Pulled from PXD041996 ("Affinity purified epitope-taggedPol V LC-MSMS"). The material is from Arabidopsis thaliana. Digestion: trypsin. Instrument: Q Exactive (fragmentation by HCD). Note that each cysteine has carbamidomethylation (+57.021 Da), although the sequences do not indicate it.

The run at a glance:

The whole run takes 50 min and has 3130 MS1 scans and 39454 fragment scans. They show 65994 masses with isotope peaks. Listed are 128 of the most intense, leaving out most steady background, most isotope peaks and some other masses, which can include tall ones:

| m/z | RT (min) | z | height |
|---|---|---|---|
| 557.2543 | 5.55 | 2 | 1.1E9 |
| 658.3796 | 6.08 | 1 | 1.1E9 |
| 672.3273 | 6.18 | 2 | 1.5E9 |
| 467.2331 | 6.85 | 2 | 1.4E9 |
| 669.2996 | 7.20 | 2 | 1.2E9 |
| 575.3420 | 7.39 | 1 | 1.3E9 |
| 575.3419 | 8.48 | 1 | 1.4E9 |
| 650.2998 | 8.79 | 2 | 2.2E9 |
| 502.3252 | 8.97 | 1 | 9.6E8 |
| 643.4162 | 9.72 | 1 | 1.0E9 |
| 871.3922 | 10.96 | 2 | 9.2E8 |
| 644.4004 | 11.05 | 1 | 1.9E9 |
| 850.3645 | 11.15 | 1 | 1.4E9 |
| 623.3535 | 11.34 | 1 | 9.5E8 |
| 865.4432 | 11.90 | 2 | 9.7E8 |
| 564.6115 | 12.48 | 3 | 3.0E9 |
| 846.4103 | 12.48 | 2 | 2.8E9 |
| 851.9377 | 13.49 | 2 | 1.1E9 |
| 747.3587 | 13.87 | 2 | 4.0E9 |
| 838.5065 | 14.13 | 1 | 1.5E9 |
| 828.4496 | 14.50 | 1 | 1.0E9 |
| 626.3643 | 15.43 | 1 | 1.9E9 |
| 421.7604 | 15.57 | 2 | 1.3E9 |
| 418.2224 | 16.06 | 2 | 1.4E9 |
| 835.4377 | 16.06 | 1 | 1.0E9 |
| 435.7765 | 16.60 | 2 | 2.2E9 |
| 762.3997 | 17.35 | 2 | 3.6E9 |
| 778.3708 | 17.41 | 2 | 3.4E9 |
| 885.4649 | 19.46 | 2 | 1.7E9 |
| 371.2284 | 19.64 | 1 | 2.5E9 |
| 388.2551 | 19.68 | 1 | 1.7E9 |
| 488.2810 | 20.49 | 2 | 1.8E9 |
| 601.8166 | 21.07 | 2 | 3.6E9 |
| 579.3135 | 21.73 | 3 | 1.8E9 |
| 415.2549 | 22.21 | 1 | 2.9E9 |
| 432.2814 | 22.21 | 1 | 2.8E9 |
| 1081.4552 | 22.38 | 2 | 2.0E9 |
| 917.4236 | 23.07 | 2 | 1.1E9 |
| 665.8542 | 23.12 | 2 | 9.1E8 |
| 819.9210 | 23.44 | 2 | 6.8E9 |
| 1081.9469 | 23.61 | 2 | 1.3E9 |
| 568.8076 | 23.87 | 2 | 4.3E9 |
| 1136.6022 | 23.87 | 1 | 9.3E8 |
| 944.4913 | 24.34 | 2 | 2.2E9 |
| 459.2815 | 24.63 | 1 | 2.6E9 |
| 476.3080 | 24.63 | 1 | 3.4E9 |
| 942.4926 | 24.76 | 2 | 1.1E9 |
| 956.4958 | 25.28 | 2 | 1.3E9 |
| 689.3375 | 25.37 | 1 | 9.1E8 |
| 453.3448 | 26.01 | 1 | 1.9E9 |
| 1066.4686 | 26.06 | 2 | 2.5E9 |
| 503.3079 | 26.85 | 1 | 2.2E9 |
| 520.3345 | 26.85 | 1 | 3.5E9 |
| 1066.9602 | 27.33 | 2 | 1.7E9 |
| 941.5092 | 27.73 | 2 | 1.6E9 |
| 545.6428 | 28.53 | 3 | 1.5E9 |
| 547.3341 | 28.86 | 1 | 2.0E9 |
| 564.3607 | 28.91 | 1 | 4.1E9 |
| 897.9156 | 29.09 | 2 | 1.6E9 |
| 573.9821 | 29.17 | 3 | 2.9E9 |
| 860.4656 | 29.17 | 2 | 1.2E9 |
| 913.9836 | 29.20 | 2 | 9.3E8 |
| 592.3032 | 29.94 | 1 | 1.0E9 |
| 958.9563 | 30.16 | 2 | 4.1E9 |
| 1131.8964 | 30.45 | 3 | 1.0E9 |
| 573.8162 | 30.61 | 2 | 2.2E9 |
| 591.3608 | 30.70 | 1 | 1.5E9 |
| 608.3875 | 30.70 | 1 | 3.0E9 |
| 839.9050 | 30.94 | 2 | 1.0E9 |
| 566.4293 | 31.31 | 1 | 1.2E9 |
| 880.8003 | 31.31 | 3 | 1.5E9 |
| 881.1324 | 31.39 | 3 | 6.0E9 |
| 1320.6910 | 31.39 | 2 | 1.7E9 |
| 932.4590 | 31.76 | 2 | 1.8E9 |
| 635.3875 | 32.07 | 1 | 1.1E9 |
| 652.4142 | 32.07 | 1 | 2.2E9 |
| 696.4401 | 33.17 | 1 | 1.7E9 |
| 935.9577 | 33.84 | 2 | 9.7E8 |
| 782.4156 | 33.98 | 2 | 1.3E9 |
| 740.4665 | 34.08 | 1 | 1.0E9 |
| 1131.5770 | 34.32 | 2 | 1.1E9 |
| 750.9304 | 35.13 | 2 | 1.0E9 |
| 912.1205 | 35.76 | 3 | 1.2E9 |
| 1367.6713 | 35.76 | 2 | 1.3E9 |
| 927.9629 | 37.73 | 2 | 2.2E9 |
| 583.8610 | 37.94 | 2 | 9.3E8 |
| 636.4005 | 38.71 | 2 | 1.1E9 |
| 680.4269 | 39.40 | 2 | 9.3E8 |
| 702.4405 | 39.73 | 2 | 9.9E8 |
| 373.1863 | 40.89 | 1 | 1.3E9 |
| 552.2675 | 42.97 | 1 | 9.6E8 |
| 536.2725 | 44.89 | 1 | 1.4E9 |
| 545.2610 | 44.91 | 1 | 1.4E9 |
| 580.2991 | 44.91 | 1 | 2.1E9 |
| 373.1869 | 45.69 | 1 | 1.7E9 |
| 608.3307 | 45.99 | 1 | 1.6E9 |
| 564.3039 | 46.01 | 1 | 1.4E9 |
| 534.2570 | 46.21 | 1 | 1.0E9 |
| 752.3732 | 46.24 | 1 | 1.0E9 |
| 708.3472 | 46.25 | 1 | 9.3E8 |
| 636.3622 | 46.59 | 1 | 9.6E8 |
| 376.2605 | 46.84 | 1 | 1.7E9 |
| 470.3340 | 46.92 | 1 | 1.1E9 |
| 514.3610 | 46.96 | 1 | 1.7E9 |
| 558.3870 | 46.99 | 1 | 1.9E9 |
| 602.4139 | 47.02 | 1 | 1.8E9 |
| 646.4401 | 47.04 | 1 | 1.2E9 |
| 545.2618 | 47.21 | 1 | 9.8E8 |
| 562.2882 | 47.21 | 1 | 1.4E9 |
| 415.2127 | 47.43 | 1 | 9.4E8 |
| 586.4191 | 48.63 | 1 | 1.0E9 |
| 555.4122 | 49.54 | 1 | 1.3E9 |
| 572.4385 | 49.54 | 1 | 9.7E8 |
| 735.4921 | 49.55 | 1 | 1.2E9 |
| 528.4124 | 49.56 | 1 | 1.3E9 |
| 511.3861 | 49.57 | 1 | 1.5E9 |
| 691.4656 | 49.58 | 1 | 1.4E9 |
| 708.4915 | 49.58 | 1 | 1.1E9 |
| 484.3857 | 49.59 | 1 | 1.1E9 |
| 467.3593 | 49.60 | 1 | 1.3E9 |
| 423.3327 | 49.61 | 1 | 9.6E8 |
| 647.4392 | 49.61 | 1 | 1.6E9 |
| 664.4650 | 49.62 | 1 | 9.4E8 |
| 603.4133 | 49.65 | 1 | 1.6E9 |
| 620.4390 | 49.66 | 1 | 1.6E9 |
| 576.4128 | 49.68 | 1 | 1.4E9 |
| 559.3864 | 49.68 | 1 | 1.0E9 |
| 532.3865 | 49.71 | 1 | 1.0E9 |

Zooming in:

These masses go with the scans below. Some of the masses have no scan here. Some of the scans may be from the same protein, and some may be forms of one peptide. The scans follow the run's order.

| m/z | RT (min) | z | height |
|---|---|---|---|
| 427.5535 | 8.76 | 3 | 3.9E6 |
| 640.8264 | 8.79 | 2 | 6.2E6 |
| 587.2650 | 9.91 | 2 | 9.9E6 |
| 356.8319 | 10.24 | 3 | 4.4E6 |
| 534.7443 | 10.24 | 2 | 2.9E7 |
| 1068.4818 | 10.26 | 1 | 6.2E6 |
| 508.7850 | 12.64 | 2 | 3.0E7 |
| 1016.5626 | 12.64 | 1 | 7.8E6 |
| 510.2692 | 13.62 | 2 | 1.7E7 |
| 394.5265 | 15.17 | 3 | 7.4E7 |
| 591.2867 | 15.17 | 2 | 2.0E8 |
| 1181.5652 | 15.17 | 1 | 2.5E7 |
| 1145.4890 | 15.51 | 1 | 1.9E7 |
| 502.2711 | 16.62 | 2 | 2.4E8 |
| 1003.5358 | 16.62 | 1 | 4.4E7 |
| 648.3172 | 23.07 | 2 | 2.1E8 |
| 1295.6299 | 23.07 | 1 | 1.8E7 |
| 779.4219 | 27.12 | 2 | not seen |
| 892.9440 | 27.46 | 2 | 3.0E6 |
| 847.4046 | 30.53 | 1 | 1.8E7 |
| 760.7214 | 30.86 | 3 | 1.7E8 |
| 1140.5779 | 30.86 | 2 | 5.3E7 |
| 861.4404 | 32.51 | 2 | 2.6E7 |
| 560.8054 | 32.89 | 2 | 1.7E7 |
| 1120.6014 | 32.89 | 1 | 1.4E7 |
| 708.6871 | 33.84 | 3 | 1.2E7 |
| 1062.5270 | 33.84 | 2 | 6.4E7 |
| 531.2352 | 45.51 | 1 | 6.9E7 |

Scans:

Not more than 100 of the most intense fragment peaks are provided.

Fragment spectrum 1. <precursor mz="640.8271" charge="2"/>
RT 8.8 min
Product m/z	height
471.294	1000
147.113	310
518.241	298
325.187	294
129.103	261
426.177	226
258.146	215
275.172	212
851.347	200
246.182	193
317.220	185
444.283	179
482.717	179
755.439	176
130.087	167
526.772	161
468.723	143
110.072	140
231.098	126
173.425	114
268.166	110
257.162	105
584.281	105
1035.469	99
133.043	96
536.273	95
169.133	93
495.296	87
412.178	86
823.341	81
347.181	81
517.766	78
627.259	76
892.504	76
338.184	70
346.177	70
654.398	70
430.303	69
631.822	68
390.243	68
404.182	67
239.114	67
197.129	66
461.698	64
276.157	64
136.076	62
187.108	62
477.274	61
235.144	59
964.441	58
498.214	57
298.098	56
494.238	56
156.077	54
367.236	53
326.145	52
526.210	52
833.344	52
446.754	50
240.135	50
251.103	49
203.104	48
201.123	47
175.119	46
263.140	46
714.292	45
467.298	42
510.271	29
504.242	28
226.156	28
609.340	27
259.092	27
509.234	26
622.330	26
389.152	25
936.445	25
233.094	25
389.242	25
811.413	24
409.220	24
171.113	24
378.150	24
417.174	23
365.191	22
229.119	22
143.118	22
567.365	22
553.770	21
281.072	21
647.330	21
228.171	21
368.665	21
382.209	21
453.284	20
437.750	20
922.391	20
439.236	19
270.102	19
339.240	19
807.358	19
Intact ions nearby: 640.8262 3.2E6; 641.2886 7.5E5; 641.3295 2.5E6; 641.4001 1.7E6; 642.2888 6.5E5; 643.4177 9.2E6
ID: LDCHTSHIAVK [confident]
Peak labels:
  147.11 y1
  518.24 b9 2+
  129.10 y1-H2O
  426.18 b7 2+
  851.35 b7
  246.18 y2
  317.22 y3
  482.72 b8 2+
  755.44 y7
  130.09 y1-NH3
  526.77 y9 2+
  110.07 H immonium
  584.28 y10 2+
  1035.47 b9
  133.04 C(cam) immonium
  517.77 y9-H2O 2+
  627.26 b5
  892.50 y8
  338.18 internal SHI
  654.40 y6
  430.30 y4
  631.82 p-H2O 2+
  964.44 b8
  498.21 a4
  326.15 internal HTS
  526.21 b4
  833.34 b7-H2O
  446.75 y8 2+
  201.12 a2
  714.29 b6
  509.23 b9-H2O 2+
  389.15 b3
  936.45 a8
  409.22 internal SHIA
  417.17 b7-H2O 2+
  229.12 b2
  567.37 y5
  228.17 y2-H2O
  437.75 y8-H2O 2+

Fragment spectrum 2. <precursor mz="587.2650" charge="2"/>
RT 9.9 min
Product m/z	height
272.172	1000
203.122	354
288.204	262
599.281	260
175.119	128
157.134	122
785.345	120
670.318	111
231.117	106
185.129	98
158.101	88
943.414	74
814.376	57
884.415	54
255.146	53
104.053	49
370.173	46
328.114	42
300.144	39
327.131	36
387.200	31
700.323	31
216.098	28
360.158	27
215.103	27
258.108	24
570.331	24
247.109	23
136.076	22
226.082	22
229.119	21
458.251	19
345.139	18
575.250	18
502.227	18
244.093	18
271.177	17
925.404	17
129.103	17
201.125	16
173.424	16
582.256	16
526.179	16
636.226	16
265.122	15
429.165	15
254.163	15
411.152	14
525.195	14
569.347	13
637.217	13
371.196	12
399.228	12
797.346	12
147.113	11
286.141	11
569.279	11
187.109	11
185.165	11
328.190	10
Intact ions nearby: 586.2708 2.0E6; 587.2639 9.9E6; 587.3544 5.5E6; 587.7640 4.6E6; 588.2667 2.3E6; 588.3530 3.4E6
ID: MVENTPDDPR [confident]
Peak labels:
  272.17 y2
  203.12 a2
  599.28 y5
  175.12 y1
  231.12 b2
  943.41 y8
  814.38 y7
  255.15 y2-NH3
  104.05 M immonium
  370.17 y3-NH3
  328.11 internal PDD
  300.14 y5 2+
  327.13 internal ENT-H2O
  387.20 y3
  700.32 y6
  216.10 internal NT
  360.16 b3
  226.08 internal EN-H2O
  229.12 internal VE
  345.14 internal ENT
  575.25 b5
  502.23 y4
  244.09 internal EN
  925.40 y8-H2O
  201.13 internal VE-CO
  582.26 y5-NH3
  429.17 internal TPDD
  254.16 y2-H2O
  797.35 y7-NH3

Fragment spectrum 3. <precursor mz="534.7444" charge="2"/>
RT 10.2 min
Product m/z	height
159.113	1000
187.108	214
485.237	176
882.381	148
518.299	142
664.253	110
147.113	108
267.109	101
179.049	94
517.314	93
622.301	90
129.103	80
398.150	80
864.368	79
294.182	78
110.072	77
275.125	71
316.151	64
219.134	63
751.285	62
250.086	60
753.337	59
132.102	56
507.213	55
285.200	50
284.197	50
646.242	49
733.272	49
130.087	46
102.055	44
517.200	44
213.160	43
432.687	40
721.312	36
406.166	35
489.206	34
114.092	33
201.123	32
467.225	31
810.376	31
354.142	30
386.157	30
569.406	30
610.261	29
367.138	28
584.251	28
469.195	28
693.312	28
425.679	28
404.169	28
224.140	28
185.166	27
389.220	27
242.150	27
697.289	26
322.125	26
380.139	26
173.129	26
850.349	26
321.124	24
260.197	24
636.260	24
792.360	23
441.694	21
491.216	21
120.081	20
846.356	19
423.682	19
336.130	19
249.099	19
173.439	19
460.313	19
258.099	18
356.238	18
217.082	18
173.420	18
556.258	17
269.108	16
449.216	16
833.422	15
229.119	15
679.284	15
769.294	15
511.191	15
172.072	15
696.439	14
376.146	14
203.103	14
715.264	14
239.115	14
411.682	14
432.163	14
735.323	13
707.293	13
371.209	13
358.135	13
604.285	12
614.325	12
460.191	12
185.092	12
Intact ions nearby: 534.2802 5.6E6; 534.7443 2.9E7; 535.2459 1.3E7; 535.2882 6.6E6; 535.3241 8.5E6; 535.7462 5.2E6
ID: SVEMHHESL [confident]
Peak labels:
  159.11 a2
  187.11 b2
  485.24 y4
  882.38 y7
  267.11 internal HE
  622.30 y5
  398.15 internal EMH
  864.37 y7-H2O
  110.07 H immonium
  275.13 internal HH
  316.15 b3
  219.13 y2
  753.34 y6
  132.10 y1
  102.06 E immonium
  432.69 y7-H2O 2+
  721.31 b6
  406.17 internal MHH
  114.09 y1-H2O
  201.12 y2-H2O
  467.23 y4-H2O
  354.14 internal HES
  386.16 internal HHE-H2O
  584.25 b5
  469.20 b8 2+
  693.31 a6
  425.68 b7 2+
  404.17 internal HHE
  380.14 internal EMH-H2O
  850.35 b7
  441.69 y7 2+
  336.13 internal HES-H2O
  249.10 internal HE-H2O
  217.08 internal ES
  556.26 a5
  269.11 internal MH
  229.12 internal VE
  239.12 internal HE-CO
  735.32 y6-H2O
  604.29 y5-H2O
  460.19 b8-H2O 2+

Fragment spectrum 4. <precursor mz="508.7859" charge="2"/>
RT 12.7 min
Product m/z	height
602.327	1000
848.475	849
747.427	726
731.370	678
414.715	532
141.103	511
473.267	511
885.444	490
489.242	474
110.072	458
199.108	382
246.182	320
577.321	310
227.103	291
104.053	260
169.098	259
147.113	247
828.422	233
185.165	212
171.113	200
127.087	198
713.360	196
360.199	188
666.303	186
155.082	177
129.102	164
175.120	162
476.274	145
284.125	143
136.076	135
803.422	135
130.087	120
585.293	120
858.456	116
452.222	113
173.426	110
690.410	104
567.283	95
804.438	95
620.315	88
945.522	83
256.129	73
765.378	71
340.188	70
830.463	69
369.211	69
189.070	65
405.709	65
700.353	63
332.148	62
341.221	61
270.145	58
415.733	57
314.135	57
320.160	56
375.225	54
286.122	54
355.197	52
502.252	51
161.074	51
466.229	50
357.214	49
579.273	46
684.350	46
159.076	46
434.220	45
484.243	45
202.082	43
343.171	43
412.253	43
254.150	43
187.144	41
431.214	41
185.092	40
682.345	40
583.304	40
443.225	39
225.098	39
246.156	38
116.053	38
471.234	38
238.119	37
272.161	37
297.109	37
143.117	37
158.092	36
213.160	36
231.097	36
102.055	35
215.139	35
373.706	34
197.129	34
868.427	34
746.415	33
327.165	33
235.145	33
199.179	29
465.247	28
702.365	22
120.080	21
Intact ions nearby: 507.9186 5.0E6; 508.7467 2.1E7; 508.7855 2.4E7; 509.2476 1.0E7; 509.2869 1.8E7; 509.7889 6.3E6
ID: APTGLTTEVK [confident]
Peak labels:
  848.48 y8
  747.43 y7
  141.10 a2
  473.27 y9 2+
  246.18 y2
  577.32 y5
  169.10 b2
  147.11 y1
  129.10 y1-H2O
  476.27 y4
  130.09 y1-NH3
  690.41 y6
  945.52 y9
  256.13 internal PTG
  830.46 y8-H2O
  332.15 internal TTE
  270.15 b3
  415.73 y8-H2O 2+
  314.14 internal TTE-H2O
  375.23 y3
  357.21 y3-H2O
  254.15 internal TGL-H2O
  431.21 internal TTEV
  238.12 internal PTG-H2O
  272.16 internal TGL
  102.06 E immonium
  327.17 b4

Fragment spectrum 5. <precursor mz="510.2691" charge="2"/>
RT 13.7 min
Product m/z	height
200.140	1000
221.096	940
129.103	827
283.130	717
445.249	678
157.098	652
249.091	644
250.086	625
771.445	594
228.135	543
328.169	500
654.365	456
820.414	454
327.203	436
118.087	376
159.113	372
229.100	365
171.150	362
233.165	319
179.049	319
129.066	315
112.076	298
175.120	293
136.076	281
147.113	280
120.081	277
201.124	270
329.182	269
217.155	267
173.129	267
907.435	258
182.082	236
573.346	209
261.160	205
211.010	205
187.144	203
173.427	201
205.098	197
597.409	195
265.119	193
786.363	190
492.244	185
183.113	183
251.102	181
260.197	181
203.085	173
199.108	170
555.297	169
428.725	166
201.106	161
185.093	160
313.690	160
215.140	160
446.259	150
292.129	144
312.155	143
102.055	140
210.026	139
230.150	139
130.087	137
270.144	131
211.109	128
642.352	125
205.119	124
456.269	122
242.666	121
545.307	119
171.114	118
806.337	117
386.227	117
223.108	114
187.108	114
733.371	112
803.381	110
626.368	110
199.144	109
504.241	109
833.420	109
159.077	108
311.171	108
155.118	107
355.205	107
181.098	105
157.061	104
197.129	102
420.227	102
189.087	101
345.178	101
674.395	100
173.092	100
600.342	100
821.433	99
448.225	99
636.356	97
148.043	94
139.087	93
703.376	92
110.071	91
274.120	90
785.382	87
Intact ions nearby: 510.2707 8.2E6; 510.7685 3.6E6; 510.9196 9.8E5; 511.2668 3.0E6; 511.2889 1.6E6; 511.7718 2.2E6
ID: M[+15.9949]TPTKPMVV [confident]
Peak labels:
  221.10 a2
  445.25 y4
  249.09 b2
  771.45 y7
  118.09 y1
  217.16 y2
  573.35 y5
  786.36 b7-NH3
  185.09 b2-CH4SO
  386.23 y7 2+
  803.38 b7
  199.14 y2-H2O
  674.40 y6

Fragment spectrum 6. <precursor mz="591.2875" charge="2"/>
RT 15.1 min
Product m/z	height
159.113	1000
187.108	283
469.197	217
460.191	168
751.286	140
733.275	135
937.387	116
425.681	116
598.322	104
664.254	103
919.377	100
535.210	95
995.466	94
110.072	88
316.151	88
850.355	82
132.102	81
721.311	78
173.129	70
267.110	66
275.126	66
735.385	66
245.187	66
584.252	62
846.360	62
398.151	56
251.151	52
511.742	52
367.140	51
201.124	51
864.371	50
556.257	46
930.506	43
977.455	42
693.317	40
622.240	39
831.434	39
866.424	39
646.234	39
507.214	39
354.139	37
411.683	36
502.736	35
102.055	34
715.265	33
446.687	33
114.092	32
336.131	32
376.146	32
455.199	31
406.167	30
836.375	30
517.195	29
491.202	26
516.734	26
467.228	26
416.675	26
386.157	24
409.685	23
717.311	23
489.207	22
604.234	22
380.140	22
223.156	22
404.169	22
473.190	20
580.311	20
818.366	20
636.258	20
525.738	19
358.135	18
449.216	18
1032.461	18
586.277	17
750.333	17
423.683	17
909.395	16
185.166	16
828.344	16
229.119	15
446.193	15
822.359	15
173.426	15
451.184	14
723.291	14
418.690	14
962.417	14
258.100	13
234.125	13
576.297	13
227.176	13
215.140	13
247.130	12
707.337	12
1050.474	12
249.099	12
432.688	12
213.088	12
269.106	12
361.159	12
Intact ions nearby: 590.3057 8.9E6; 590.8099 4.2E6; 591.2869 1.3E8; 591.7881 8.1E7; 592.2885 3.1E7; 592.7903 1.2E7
Against scan 3, the neutral mass is about 113.09 Da heavier. Recurring here: that scan's b2, b3, b5, b6, b7, b7 2+, b8 2+ and y1. Moved by the same mass: that scan's y4 to 598.32 (y5 here), y5 to 735.39 (y6 here), y6 to 866.42 (y7 here), y7 to 995.47 (y8 here).
ID: SVEMHHESLL [confident]
Peak labels:
  159.11 a2
  187.11 b2
  469.20 b8 2+
  460.19 b8-H2O 2+
  937.39 b8
  425.68 b7 2+
  598.32 y5
  919.38 b8-H2O
  535.21 internal EMHH
  995.47 y8
  110.07 H immonium
  316.15 b3
  850.36 b7
  132.10 y1
  721.31 b6
  173.13 internal SL-CO
  267.11 internal HE
  275.13 internal HH
  735.39 y6
  245.19 y2
  584.25 b5
  398.15 internal EMH
  201.12 internal SL
  556.26 a5
  977.46 y8-H2O
  693.32 a6
  866.42 y7
  354.14 internal HES
  102.06 E immonium
  114.09 y1-H2O
  336.13 internal HES-H2O
  406.17 internal MHH
  491.20 internal HHES
  516.73 b9-H2O 2+
  467.23 internal HESL
  416.68 b7-H2O 2+
  386.16 internal HHE-H2O
  380.14 internal EMH-H2O
  404.17 internal HHE
  580.31 y5-H2O
  525.74 b9 2+
  1032.46 b9-H2O
  909.40 a8
  229.12 internal VE
  822.36 a7
  227.18 y2-H2O
  247.13 internal HH-CO
  1050.47 b9
  249.10 internal HE-H2O
  269.11 internal MH
  361.16 b6 2+

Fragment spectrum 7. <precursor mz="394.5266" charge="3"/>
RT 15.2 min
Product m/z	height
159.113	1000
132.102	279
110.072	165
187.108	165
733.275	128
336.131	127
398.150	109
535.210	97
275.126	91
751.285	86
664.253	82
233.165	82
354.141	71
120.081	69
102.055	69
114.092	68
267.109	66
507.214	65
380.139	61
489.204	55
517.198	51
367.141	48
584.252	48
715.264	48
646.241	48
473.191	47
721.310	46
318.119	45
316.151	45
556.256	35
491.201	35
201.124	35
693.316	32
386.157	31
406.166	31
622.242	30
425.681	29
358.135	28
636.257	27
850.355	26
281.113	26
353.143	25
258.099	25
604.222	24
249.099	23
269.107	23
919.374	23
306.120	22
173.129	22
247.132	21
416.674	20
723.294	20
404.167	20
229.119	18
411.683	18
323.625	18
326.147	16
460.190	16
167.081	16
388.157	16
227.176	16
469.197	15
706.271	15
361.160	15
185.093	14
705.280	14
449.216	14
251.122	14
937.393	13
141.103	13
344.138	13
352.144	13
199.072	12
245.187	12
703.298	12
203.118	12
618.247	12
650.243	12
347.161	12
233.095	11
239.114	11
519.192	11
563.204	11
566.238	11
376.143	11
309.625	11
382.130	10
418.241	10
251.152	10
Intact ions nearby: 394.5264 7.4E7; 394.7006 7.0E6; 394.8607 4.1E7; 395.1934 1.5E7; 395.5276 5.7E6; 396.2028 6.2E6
Same neutral mass as scan 6, at another charge and at about the same time. The peaks in common include scan 6's b6, b6 2+, b7, b7 2+, b8, b8 2+, y1 and y2.
ID: SVEMHHESLL [confident]
Peak labels:
  159.11 a2
  132.10 y1
  110.07 H immonium
  187.11 b2
  336.13 internal HES-H2O
  398.15 internal EMH
  535.21 internal EMHH
  275.13 internal HH
  354.14 internal HES
  102.06 E immonium
  114.09 y1-H2O
  267.11 internal HE
  380.14 internal EMH-H2O
  584.25 b5
  721.31 b6
  316.15 b3
  556.26 a5
  491.20 internal HHES
  201.12 internal SL
  693.32 a6
  386.16 internal HHE-H2O
  406.17 internal MHH
  425.68 b7 2+
  850.36 b7
  249.10 internal HE-H2O
  269.11 internal MH
  919.37 b8-H2O
  173.13 internal SL-CO
  247.13 internal HH-CO
  416.67 b7-H2O 2+
  404.17 internal HHE
  229.12 internal VE
  460.19 b8-H2O 2+
  227.18 y2-H2O
  469.20 b8 2+
  361.16 b6 2+
  937.39 b8
  245.19 y2
  703.30 b6-H2O
  239.11 internal HE-CO
  566.24 b5-H2O

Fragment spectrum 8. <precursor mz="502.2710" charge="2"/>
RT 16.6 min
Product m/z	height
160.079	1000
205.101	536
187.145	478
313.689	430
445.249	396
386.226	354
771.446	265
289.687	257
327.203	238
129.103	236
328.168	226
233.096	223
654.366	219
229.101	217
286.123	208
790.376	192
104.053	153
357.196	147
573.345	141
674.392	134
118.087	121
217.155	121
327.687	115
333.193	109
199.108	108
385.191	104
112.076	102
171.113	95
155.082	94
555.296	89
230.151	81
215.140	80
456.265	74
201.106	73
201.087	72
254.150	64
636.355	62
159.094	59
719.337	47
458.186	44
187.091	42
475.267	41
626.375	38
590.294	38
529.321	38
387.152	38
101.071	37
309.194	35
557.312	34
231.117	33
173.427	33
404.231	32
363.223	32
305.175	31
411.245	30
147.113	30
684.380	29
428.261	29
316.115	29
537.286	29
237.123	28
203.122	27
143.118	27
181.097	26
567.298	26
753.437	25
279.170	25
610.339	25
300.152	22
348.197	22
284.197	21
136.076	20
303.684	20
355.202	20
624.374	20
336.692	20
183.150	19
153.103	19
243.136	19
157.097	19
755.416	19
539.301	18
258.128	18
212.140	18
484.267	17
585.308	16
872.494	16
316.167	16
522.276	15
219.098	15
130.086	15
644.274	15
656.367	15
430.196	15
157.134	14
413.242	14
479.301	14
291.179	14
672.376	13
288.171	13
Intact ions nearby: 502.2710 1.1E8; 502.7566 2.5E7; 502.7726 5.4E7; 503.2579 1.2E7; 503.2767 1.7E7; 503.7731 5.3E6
Compared with scan 5, this peptide measures about 16.00 Da lighter. Recurring here: that scan's y1, y2, y4, y5, y6, y7 and y7 2+. Shifted by that mass: scan 5's b2 to 233.10.
ID: MTPTKPMVV [confident]
Peak labels:
  205.10 a2
  445.25 y4
  386.23 y7 2+
  771.45 y7
  327.20 internal PTK
  328.17 internal PMV
  233.10 b2
  654.37 internal PTKPMV
  104.05 M immonium
  357.20 internal KPM
  573.35 y5
  674.39 y6
  118.09 y1
  217.16 y2
  385.19 b7-H2O 2+
  555.30 internal PTKPM
  456.27 internal KPMV
  309.19 internal PTK-H2O
  753.44 y7-H2O
  348.20 y3
  872.49 y8

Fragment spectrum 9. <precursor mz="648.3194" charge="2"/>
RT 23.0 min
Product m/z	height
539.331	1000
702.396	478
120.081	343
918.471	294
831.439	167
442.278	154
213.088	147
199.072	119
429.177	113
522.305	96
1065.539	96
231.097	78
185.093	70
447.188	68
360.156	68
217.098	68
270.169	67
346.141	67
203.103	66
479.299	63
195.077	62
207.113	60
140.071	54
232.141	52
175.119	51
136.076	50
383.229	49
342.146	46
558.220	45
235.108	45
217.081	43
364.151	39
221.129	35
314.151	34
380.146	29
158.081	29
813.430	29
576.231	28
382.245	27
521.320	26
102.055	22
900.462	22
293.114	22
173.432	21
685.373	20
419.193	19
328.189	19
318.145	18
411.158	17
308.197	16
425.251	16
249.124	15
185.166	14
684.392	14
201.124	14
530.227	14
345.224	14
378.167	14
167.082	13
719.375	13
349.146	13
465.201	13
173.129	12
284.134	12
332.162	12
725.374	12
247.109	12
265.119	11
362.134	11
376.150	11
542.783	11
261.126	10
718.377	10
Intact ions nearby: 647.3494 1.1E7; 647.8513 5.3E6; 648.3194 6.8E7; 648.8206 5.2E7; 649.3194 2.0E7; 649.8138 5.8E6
ID: ETFSEYPPLGR [confident]
Peak labels:
  539.33 y5
  702.40 y6
  120.08 F immonium
  918.47 y8
  831.44 y7
  442.28 y4
  213.09 b2-H2O
  199.07 internal SE-H2O
  522.31 y5-NH3
  1065.54 y9
  231.10 b2
  447.19 b4-H2O
  360.16 b3-H2O
  217.10 internal FS-H2O
  270.17 y5 2+
  346.14 internal FSE-H2O
  203.10 a2
  207.11 internal FS-CO
  232.14 y2
  175.12 y1
  136.08 Y immonium
  235.11 internal FS
  217.08 internal SE
  364.15 internal FSE
  221.13 internal TF-CO
  380.15 internal SEY
  813.43 y7-H2O
  576.23 b5-H2O
  102.06 a1
  900.46 y8-H2O
  293.11 internal EY
  685.37 y6-NH3
  308.20 internal PPL
  425.25 y4-NH3
  249.12 internal TF
  345.22 y3
  378.17 b3
  465.20 b4
  265.12 internal EY-CO
  362.13 internal SEY-H2O
  261.13 internal YP

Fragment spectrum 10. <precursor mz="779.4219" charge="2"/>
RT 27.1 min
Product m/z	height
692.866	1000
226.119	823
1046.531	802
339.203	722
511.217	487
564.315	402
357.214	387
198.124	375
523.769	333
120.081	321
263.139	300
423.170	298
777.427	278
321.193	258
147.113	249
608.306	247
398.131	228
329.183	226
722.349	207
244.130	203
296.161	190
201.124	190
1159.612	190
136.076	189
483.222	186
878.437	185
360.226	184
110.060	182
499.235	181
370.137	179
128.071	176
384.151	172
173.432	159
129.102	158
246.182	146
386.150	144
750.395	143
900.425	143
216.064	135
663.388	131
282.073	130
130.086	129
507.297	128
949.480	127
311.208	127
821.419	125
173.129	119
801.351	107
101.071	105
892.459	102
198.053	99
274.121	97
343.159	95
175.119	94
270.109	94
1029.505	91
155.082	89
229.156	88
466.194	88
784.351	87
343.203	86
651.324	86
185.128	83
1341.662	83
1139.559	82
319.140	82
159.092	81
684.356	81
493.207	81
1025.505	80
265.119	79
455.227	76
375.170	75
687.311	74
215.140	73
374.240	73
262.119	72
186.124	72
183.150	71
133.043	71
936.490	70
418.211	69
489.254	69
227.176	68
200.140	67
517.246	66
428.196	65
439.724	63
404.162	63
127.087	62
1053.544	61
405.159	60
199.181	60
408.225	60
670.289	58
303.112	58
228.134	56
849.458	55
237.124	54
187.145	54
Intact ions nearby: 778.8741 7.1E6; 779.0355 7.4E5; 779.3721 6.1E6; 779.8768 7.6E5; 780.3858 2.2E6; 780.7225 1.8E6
ID: PGDNVGFNVKNVAVK [fairly confident]
Peak labels:
  120.08 F immonium
  147.11 y1
  483.22 b5
  384.15 b4
  129.10 y1-H2O
  246.18 y2
  900.43 b9
  130.09 y1-NH3
  801.35 b8
  270.11 b3
  155.08 b2
  229.16 y2-NH3
  466.19 b5-NH3
  455.23 a5
  687.31 b7
  127.09 a2
  670.29 b7-NH3

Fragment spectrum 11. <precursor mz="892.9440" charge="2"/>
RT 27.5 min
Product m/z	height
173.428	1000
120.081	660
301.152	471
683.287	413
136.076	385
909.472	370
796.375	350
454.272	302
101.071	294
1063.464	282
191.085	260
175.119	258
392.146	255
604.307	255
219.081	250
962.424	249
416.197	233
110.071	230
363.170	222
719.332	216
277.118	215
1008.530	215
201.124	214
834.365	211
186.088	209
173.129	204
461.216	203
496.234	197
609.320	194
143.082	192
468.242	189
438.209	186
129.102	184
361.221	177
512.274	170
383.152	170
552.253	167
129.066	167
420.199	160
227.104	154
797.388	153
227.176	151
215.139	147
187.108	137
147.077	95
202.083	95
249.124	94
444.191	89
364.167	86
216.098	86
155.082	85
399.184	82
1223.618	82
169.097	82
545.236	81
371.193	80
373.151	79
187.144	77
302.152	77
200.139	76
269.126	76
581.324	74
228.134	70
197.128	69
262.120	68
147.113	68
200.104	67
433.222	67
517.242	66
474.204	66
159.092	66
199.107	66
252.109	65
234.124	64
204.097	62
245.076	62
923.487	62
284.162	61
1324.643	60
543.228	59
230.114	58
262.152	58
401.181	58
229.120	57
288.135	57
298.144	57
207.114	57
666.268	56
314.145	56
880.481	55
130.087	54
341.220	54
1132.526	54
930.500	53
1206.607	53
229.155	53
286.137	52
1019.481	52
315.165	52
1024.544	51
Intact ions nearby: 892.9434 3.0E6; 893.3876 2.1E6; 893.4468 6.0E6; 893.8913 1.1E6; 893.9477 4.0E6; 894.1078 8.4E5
ID: GAANFTSQVIIMNHPGQ [confident]
Peak labels:
  120.08 F immonium
  301.15 y3
  683.29 y6
  909.47 y8
  796.38 y7
  101.07 a2
  110.07 H immonium
  1008.53 y9
  186.09 y2-H2O
  461.22 b5
  496.23 internal IMNH
  438.21 y4
  383.15 internal MNH
  552.25 y5
  129.07 b2
  420.20 y4-H2O
  147.08 y1
  444.19 b5-NH3
  1223.62 y11
  545.24 b6-NH3
  200.10 b3
  433.22 a5
  204.10 y2
  666.27 y6-NH3
  314.15 b4
  341.22 internal QVI
  1206.61 y11-NH3
  315.17 internal SQV

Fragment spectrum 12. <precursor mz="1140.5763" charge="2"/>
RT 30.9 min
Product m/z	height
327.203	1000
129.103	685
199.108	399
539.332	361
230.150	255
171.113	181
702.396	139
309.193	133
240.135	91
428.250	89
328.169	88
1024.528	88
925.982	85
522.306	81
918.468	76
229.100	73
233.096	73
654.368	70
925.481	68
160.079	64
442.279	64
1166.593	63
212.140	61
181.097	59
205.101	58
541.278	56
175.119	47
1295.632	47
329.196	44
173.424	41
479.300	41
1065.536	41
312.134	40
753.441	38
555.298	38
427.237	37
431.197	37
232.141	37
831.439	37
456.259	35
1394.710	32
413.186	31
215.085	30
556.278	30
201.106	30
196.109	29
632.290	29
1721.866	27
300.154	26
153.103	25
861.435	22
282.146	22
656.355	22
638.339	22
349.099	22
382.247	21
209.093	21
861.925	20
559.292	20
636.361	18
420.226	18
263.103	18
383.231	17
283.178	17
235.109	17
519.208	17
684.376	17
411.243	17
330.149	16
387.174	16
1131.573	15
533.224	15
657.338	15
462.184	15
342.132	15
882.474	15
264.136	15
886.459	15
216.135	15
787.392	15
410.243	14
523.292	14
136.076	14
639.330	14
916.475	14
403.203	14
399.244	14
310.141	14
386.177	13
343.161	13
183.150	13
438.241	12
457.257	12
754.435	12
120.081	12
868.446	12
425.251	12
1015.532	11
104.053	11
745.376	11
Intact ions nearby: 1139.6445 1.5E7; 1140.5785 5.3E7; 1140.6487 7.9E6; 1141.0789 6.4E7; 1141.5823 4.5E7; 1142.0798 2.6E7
Compared with scan 9, this peptide measures about 984.51 Da heavier. Shared peaks include that scan's y1, y2, y4, y5, y6, y7, y8 and y9.
ID: MTPTKPMVVETFSEYPPLGR [confident]
Peak labels:
  327.20 internal PTK
  539.33 y5
  702.40 y6
  309.19 internal PTK-H2O
  428.25 internal TPTK
  328.17 internal PMV
  1024.53 y18 2+
  925.98 y16 2+ iso1
  522.31 y5-NH3
  918.47 y8
  233.10 b2
  654.37 internal PTKPMV
  925.48 y16 2+
  442.28 y4
  1166.59 y10
  205.10 a2
  541.28 b5-H2O
  175.12 y1
  1295.63 y11
  1065.54 y9
  555.30 internal PTKPM
  427.24 internal PMVV
  431.20 b4
  232.14 y2
  831.44 y7
  1394.71 y12
  413.19 b4-H2O
  215.09 b2-H2O
  556.28 internal PMVVE
  1721.87 y15
  300.15 internal TPT
  861.44 y15 2+
  282.15 internal TPT-H2O
  638.34 b6-H2O
  559.29 b5
  330.15 b3
  1131.57 p-H2O 2+
  886.46 b8
  787.39 b7
  136.08 Y immonium
  916.48 y16-H2O 2+
  403.20 a4
  120.08 F immonium
  868.45 b8-H2O
  425.25 y4-NH3
  1015.53 y18-H2O 2+
  104.05 M immonium

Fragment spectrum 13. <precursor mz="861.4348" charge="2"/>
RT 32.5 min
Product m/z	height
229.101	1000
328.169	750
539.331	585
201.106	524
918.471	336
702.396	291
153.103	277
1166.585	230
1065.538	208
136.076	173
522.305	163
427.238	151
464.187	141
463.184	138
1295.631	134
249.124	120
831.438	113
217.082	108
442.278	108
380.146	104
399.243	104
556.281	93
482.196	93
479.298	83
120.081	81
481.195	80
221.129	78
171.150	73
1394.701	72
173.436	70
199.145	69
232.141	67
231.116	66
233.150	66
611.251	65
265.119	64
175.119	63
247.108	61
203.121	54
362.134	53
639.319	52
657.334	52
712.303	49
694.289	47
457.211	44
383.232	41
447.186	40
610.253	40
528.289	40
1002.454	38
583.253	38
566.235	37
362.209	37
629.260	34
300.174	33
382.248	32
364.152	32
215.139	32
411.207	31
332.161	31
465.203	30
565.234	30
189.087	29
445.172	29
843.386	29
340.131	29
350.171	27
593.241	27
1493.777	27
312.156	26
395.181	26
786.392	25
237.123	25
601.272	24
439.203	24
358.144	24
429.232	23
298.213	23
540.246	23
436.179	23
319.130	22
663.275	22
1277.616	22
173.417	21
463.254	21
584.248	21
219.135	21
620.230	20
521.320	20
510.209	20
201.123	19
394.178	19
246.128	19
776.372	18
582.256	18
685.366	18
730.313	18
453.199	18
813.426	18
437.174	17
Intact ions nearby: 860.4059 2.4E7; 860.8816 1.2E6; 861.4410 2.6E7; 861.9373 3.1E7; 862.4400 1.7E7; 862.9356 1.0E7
Against scan 9, this peptide measures about 426.23 Da heavier. The peaks in common include scan 9's y1, y2, y4, y5, y6, y7, y8 and y9. Moved by the same mass: scan 9's b2 to 657.33 (b6 here).
ID: PMVVETFSEYPPLGR [confident]
Peak labels:
  229.10 b2
  328.17 b3
  539.33 y5
  201.11 a2
  918.47 y8
  702.40 y6
  1166.59 y10
  1065.54 y9
  136.08 Y immonium
  522.31 y5-NH3
  427.24 b4
  1295.63 y11
  249.12 internal TF
  831.44 y7
  217.08 internal SE
  442.28 y4
  380.15 internal SEY
  399.24 a4
  556.28 b5
  120.08 F immonium
  221.13 internal TF-CO
  171.15 internal VV-CO
  1394.70 y12
  199.15 internal VV
  232.14 y2
  231.12 internal MV
  175.12 y1
  203.12 internal MV-CO
  362.13 internal SEY-H2O
  639.32 b6-H2O
  657.33 b6
  528.29 a5
  1002.45 b9-H2O
  300.17 a3
  364.15 internal FSE
  189.09 internal SE-CO
  1493.78 y13
  786.39 b7-H2O
  429.23 internal VVET
  1277.62 y11-H2O
  685.37 y6-NH3
  813.43 y7-H2O

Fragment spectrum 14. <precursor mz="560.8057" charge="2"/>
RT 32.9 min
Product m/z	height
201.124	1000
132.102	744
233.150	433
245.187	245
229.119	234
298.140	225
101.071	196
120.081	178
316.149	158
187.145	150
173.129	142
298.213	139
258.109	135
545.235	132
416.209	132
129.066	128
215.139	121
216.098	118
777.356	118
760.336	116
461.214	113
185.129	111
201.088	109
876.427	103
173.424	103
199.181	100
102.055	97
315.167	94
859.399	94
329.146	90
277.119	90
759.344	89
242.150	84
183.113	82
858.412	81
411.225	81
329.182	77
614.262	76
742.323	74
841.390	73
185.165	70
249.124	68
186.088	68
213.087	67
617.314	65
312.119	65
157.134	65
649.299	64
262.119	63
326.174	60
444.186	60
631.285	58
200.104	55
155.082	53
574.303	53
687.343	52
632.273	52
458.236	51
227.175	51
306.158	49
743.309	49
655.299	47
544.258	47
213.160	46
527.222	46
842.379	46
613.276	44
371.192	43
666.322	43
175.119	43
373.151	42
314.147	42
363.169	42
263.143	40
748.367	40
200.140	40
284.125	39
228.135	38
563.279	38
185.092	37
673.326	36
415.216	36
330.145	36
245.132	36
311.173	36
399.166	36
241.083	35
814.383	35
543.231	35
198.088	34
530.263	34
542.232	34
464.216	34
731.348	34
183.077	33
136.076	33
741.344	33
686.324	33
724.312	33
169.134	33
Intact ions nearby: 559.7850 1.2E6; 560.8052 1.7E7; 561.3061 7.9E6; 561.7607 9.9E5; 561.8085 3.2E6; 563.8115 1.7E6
Compared with scan 11, the neutral mass is about 664.28 Da lighter. The peaks in common include scan 11's b2, b3, b4 and b5. Shifted by that mass: scan 11's y7 to 132.10 (y1 here).
ID: GAANFTSQVII [confident]
Peak labels:
  132.10 y1
  245.19 y2
  101.07 a2
  120.08 F immonium
  545.24 b6-NH3
  129.07 b2
  777.36 b8
  461.21 b5
  876.43 b9
  315.17 internal SQV
  859.40 b9-NH3
  759.34 b8-H2O
  858.41 b9-H2O
  649.30 b7
  444.19 b5-NH3
  631.29 b7-H2O
  200.10 b3
  632.27 b7-NH3
  227.18 y2-H2O
  544.26 b6-H2O
  314.15 b4
  363.17 internal NFT
  464.22 internal FTSQ

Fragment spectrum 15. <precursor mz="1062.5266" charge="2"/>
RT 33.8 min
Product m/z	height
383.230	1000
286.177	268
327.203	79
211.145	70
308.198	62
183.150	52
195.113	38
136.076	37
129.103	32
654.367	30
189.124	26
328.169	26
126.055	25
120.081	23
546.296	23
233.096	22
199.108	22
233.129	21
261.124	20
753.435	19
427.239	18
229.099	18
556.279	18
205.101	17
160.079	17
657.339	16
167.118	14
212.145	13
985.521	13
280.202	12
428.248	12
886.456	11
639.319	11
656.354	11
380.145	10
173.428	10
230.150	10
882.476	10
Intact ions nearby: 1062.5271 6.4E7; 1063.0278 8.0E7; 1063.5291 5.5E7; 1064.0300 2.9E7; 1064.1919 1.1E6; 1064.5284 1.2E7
Relative to scan 12, the neutral mass is about 156.10 Da lighter. Recurring here: scan 12's b2 and b8. Shifted by that mass: that scan's y4 to 286.18 (y3 here), y5 to 383.23 (y4 here), y6 to 546.30 (y5 here).
ID: MTPTKPMVVETFSEYPPLG [fairly confident]
Peak labels:
  383.23 y4
  286.18 y3
  327.20 internal PTK
  211.15 internal PL
  308.20 internal PPL
  183.15 internal PL-CO
  195.11 internal PP
  136.08 Y immonium
  654.37 internal PTKPMV
  189.12 y2
  328.17 internal PMV
  120.08 F immonium
  546.30 y5
  233.10 b2
  199.11 internal TP
  233.13 internal YP-CO
  261.12 internal YP
  427.24 internal PMVV
  229.10 internal PM
  556.28 internal PMVVE
  205.10 a2
  167.12 internal PP-CO
  985.52 b9
  886.46 b8
  639.32 b6-NH3
  380.15 internal SEY
  230.15 internal TK

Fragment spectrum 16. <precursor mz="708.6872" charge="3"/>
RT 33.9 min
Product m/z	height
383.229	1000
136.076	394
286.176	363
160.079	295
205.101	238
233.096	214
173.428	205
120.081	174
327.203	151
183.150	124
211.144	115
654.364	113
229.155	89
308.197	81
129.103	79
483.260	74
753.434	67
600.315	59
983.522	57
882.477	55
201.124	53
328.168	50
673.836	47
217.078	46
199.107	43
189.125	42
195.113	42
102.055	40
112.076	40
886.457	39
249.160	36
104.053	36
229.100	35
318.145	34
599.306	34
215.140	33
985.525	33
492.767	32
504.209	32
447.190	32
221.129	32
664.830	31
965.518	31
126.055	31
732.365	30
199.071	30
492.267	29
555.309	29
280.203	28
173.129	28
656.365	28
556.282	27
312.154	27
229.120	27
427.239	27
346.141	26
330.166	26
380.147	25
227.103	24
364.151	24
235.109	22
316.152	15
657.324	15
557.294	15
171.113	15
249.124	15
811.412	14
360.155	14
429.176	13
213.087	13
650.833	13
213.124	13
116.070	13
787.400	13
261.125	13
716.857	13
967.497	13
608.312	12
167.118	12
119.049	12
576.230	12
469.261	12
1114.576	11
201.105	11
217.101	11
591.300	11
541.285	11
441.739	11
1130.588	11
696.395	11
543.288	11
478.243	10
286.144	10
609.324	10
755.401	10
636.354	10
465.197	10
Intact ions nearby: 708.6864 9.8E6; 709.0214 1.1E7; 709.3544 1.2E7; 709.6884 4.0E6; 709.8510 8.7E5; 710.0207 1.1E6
Same neutral mass as scan 15, in a different charge state and at about the same time. The peaks in common include that scan's b2, b8, b9, y2, y3 and y4.
ID: MTPTKPMVVETFSEYPPLG [fairly confident]
Peak labels:
  383.23 y4
  136.08 Y immonium
  286.18 y3
  205.10 a2
  233.10 b2
  120.08 F immonium
  327.20 internal PTK
  183.15 internal PL-CO
  211.14 internal PL
  654.36 internal PTKPMV
  308.20 internal PPL
  201.12 internal VE-CO
  328.17 internal PMV
  199.11 internal TP
  189.13 y2
  195.11 internal PP
  102.06 E immonium
  886.46 b8
  104.05 M immonium
  229.10 internal PM
  599.31 b11-H2O 2+
  985.53 b9
  221.13 internal TF-CO
  556.28 internal PMVVE
  312.15 internal VET-H2O
  229.12 internal VE
  427.24 internal PMVV
  346.14 internal FSE-H2O
  330.17 internal VET
  380.15 internal SEY
  364.15 internal FSE
  235.11 internal FS
  657.32 y6-H2O
  171.11 y2-H2O
  249.12 internal TF
  261.13 internal YP
  716.86 b13-NH3 2+
  967.50 b9-H2O
  608.31 b11 2+
  167.12 internal PP-CO
  1114.58 b10
  201.11 internal PM-CO
  541.29 b5-H2O
  465.20 internal ETFS

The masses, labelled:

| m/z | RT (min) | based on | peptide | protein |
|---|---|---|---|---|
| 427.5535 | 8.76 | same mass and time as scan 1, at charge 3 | LDCHTSHIAVK | A1 |
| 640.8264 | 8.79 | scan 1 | LDCHTSHIAVK | A1 |
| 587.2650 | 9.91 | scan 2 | MVENTPDDPR | UXS3 (or a close relative) |
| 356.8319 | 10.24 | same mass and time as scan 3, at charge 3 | SVEMHHESL | A1 |
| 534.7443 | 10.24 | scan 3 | SVEMHHESL | A1 |
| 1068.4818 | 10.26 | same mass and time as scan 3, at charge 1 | SVEMHHESL | A1 |
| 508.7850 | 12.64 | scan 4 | APTGLTTEVK | A1 |
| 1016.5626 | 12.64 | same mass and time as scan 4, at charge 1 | APTGLTTEVK | A1 |
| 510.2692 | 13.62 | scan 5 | M[+15.9949]TPTKPMVV | A1 |
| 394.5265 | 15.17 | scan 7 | SVEMHHESLL | A1 |
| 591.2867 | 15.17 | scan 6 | SVEMHHESLL | A1 |
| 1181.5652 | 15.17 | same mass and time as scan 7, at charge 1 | SVEMHHESLL | A1 |
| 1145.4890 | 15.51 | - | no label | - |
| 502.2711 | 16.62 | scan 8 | MTPTKPMVV | A1 |
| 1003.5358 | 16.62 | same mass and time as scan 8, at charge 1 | MTPTKPMVV | A1 |
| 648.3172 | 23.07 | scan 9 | ETFSEYPPLGR | A1 |
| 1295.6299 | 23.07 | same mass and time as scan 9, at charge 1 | ETFSEYPPLGR | A1 |
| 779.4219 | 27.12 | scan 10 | PGDNVGFNVKNVAVK | A1 |
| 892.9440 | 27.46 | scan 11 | GAANFTSQVIIMNHPGQ | A1 |
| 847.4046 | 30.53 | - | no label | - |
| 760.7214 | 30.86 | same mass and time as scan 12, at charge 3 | MTPTKPMVVETFSEYPPLGR | A1 |
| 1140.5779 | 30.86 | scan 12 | MTPTKPMVVETFSEYPPLGR | A1 |
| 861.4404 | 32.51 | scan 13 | PMVVETFSEYPPLGR | A1 |
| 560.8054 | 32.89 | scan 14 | GAANFTSQVII | A1 |
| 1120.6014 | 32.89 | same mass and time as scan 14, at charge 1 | GAANFTSQVII | A1 |
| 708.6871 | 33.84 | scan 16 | MTPTKPMVVETFSEYPPLG | A1 |
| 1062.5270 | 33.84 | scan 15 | MTPTKPMVVETFSEYPPLG | A1 |
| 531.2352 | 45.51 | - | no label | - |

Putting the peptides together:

- Scans 1, 3, 4, 5, 6, 7, 8, 9, 10, 11, 12, 13, 14, 15 and 16: 12 peptides of Elongation factor 1-alpha 1 (A1, P0DH99). These scans cover residues 269-288, 292-306, 324-340, 349-359 and 392-411 of its 449 residues.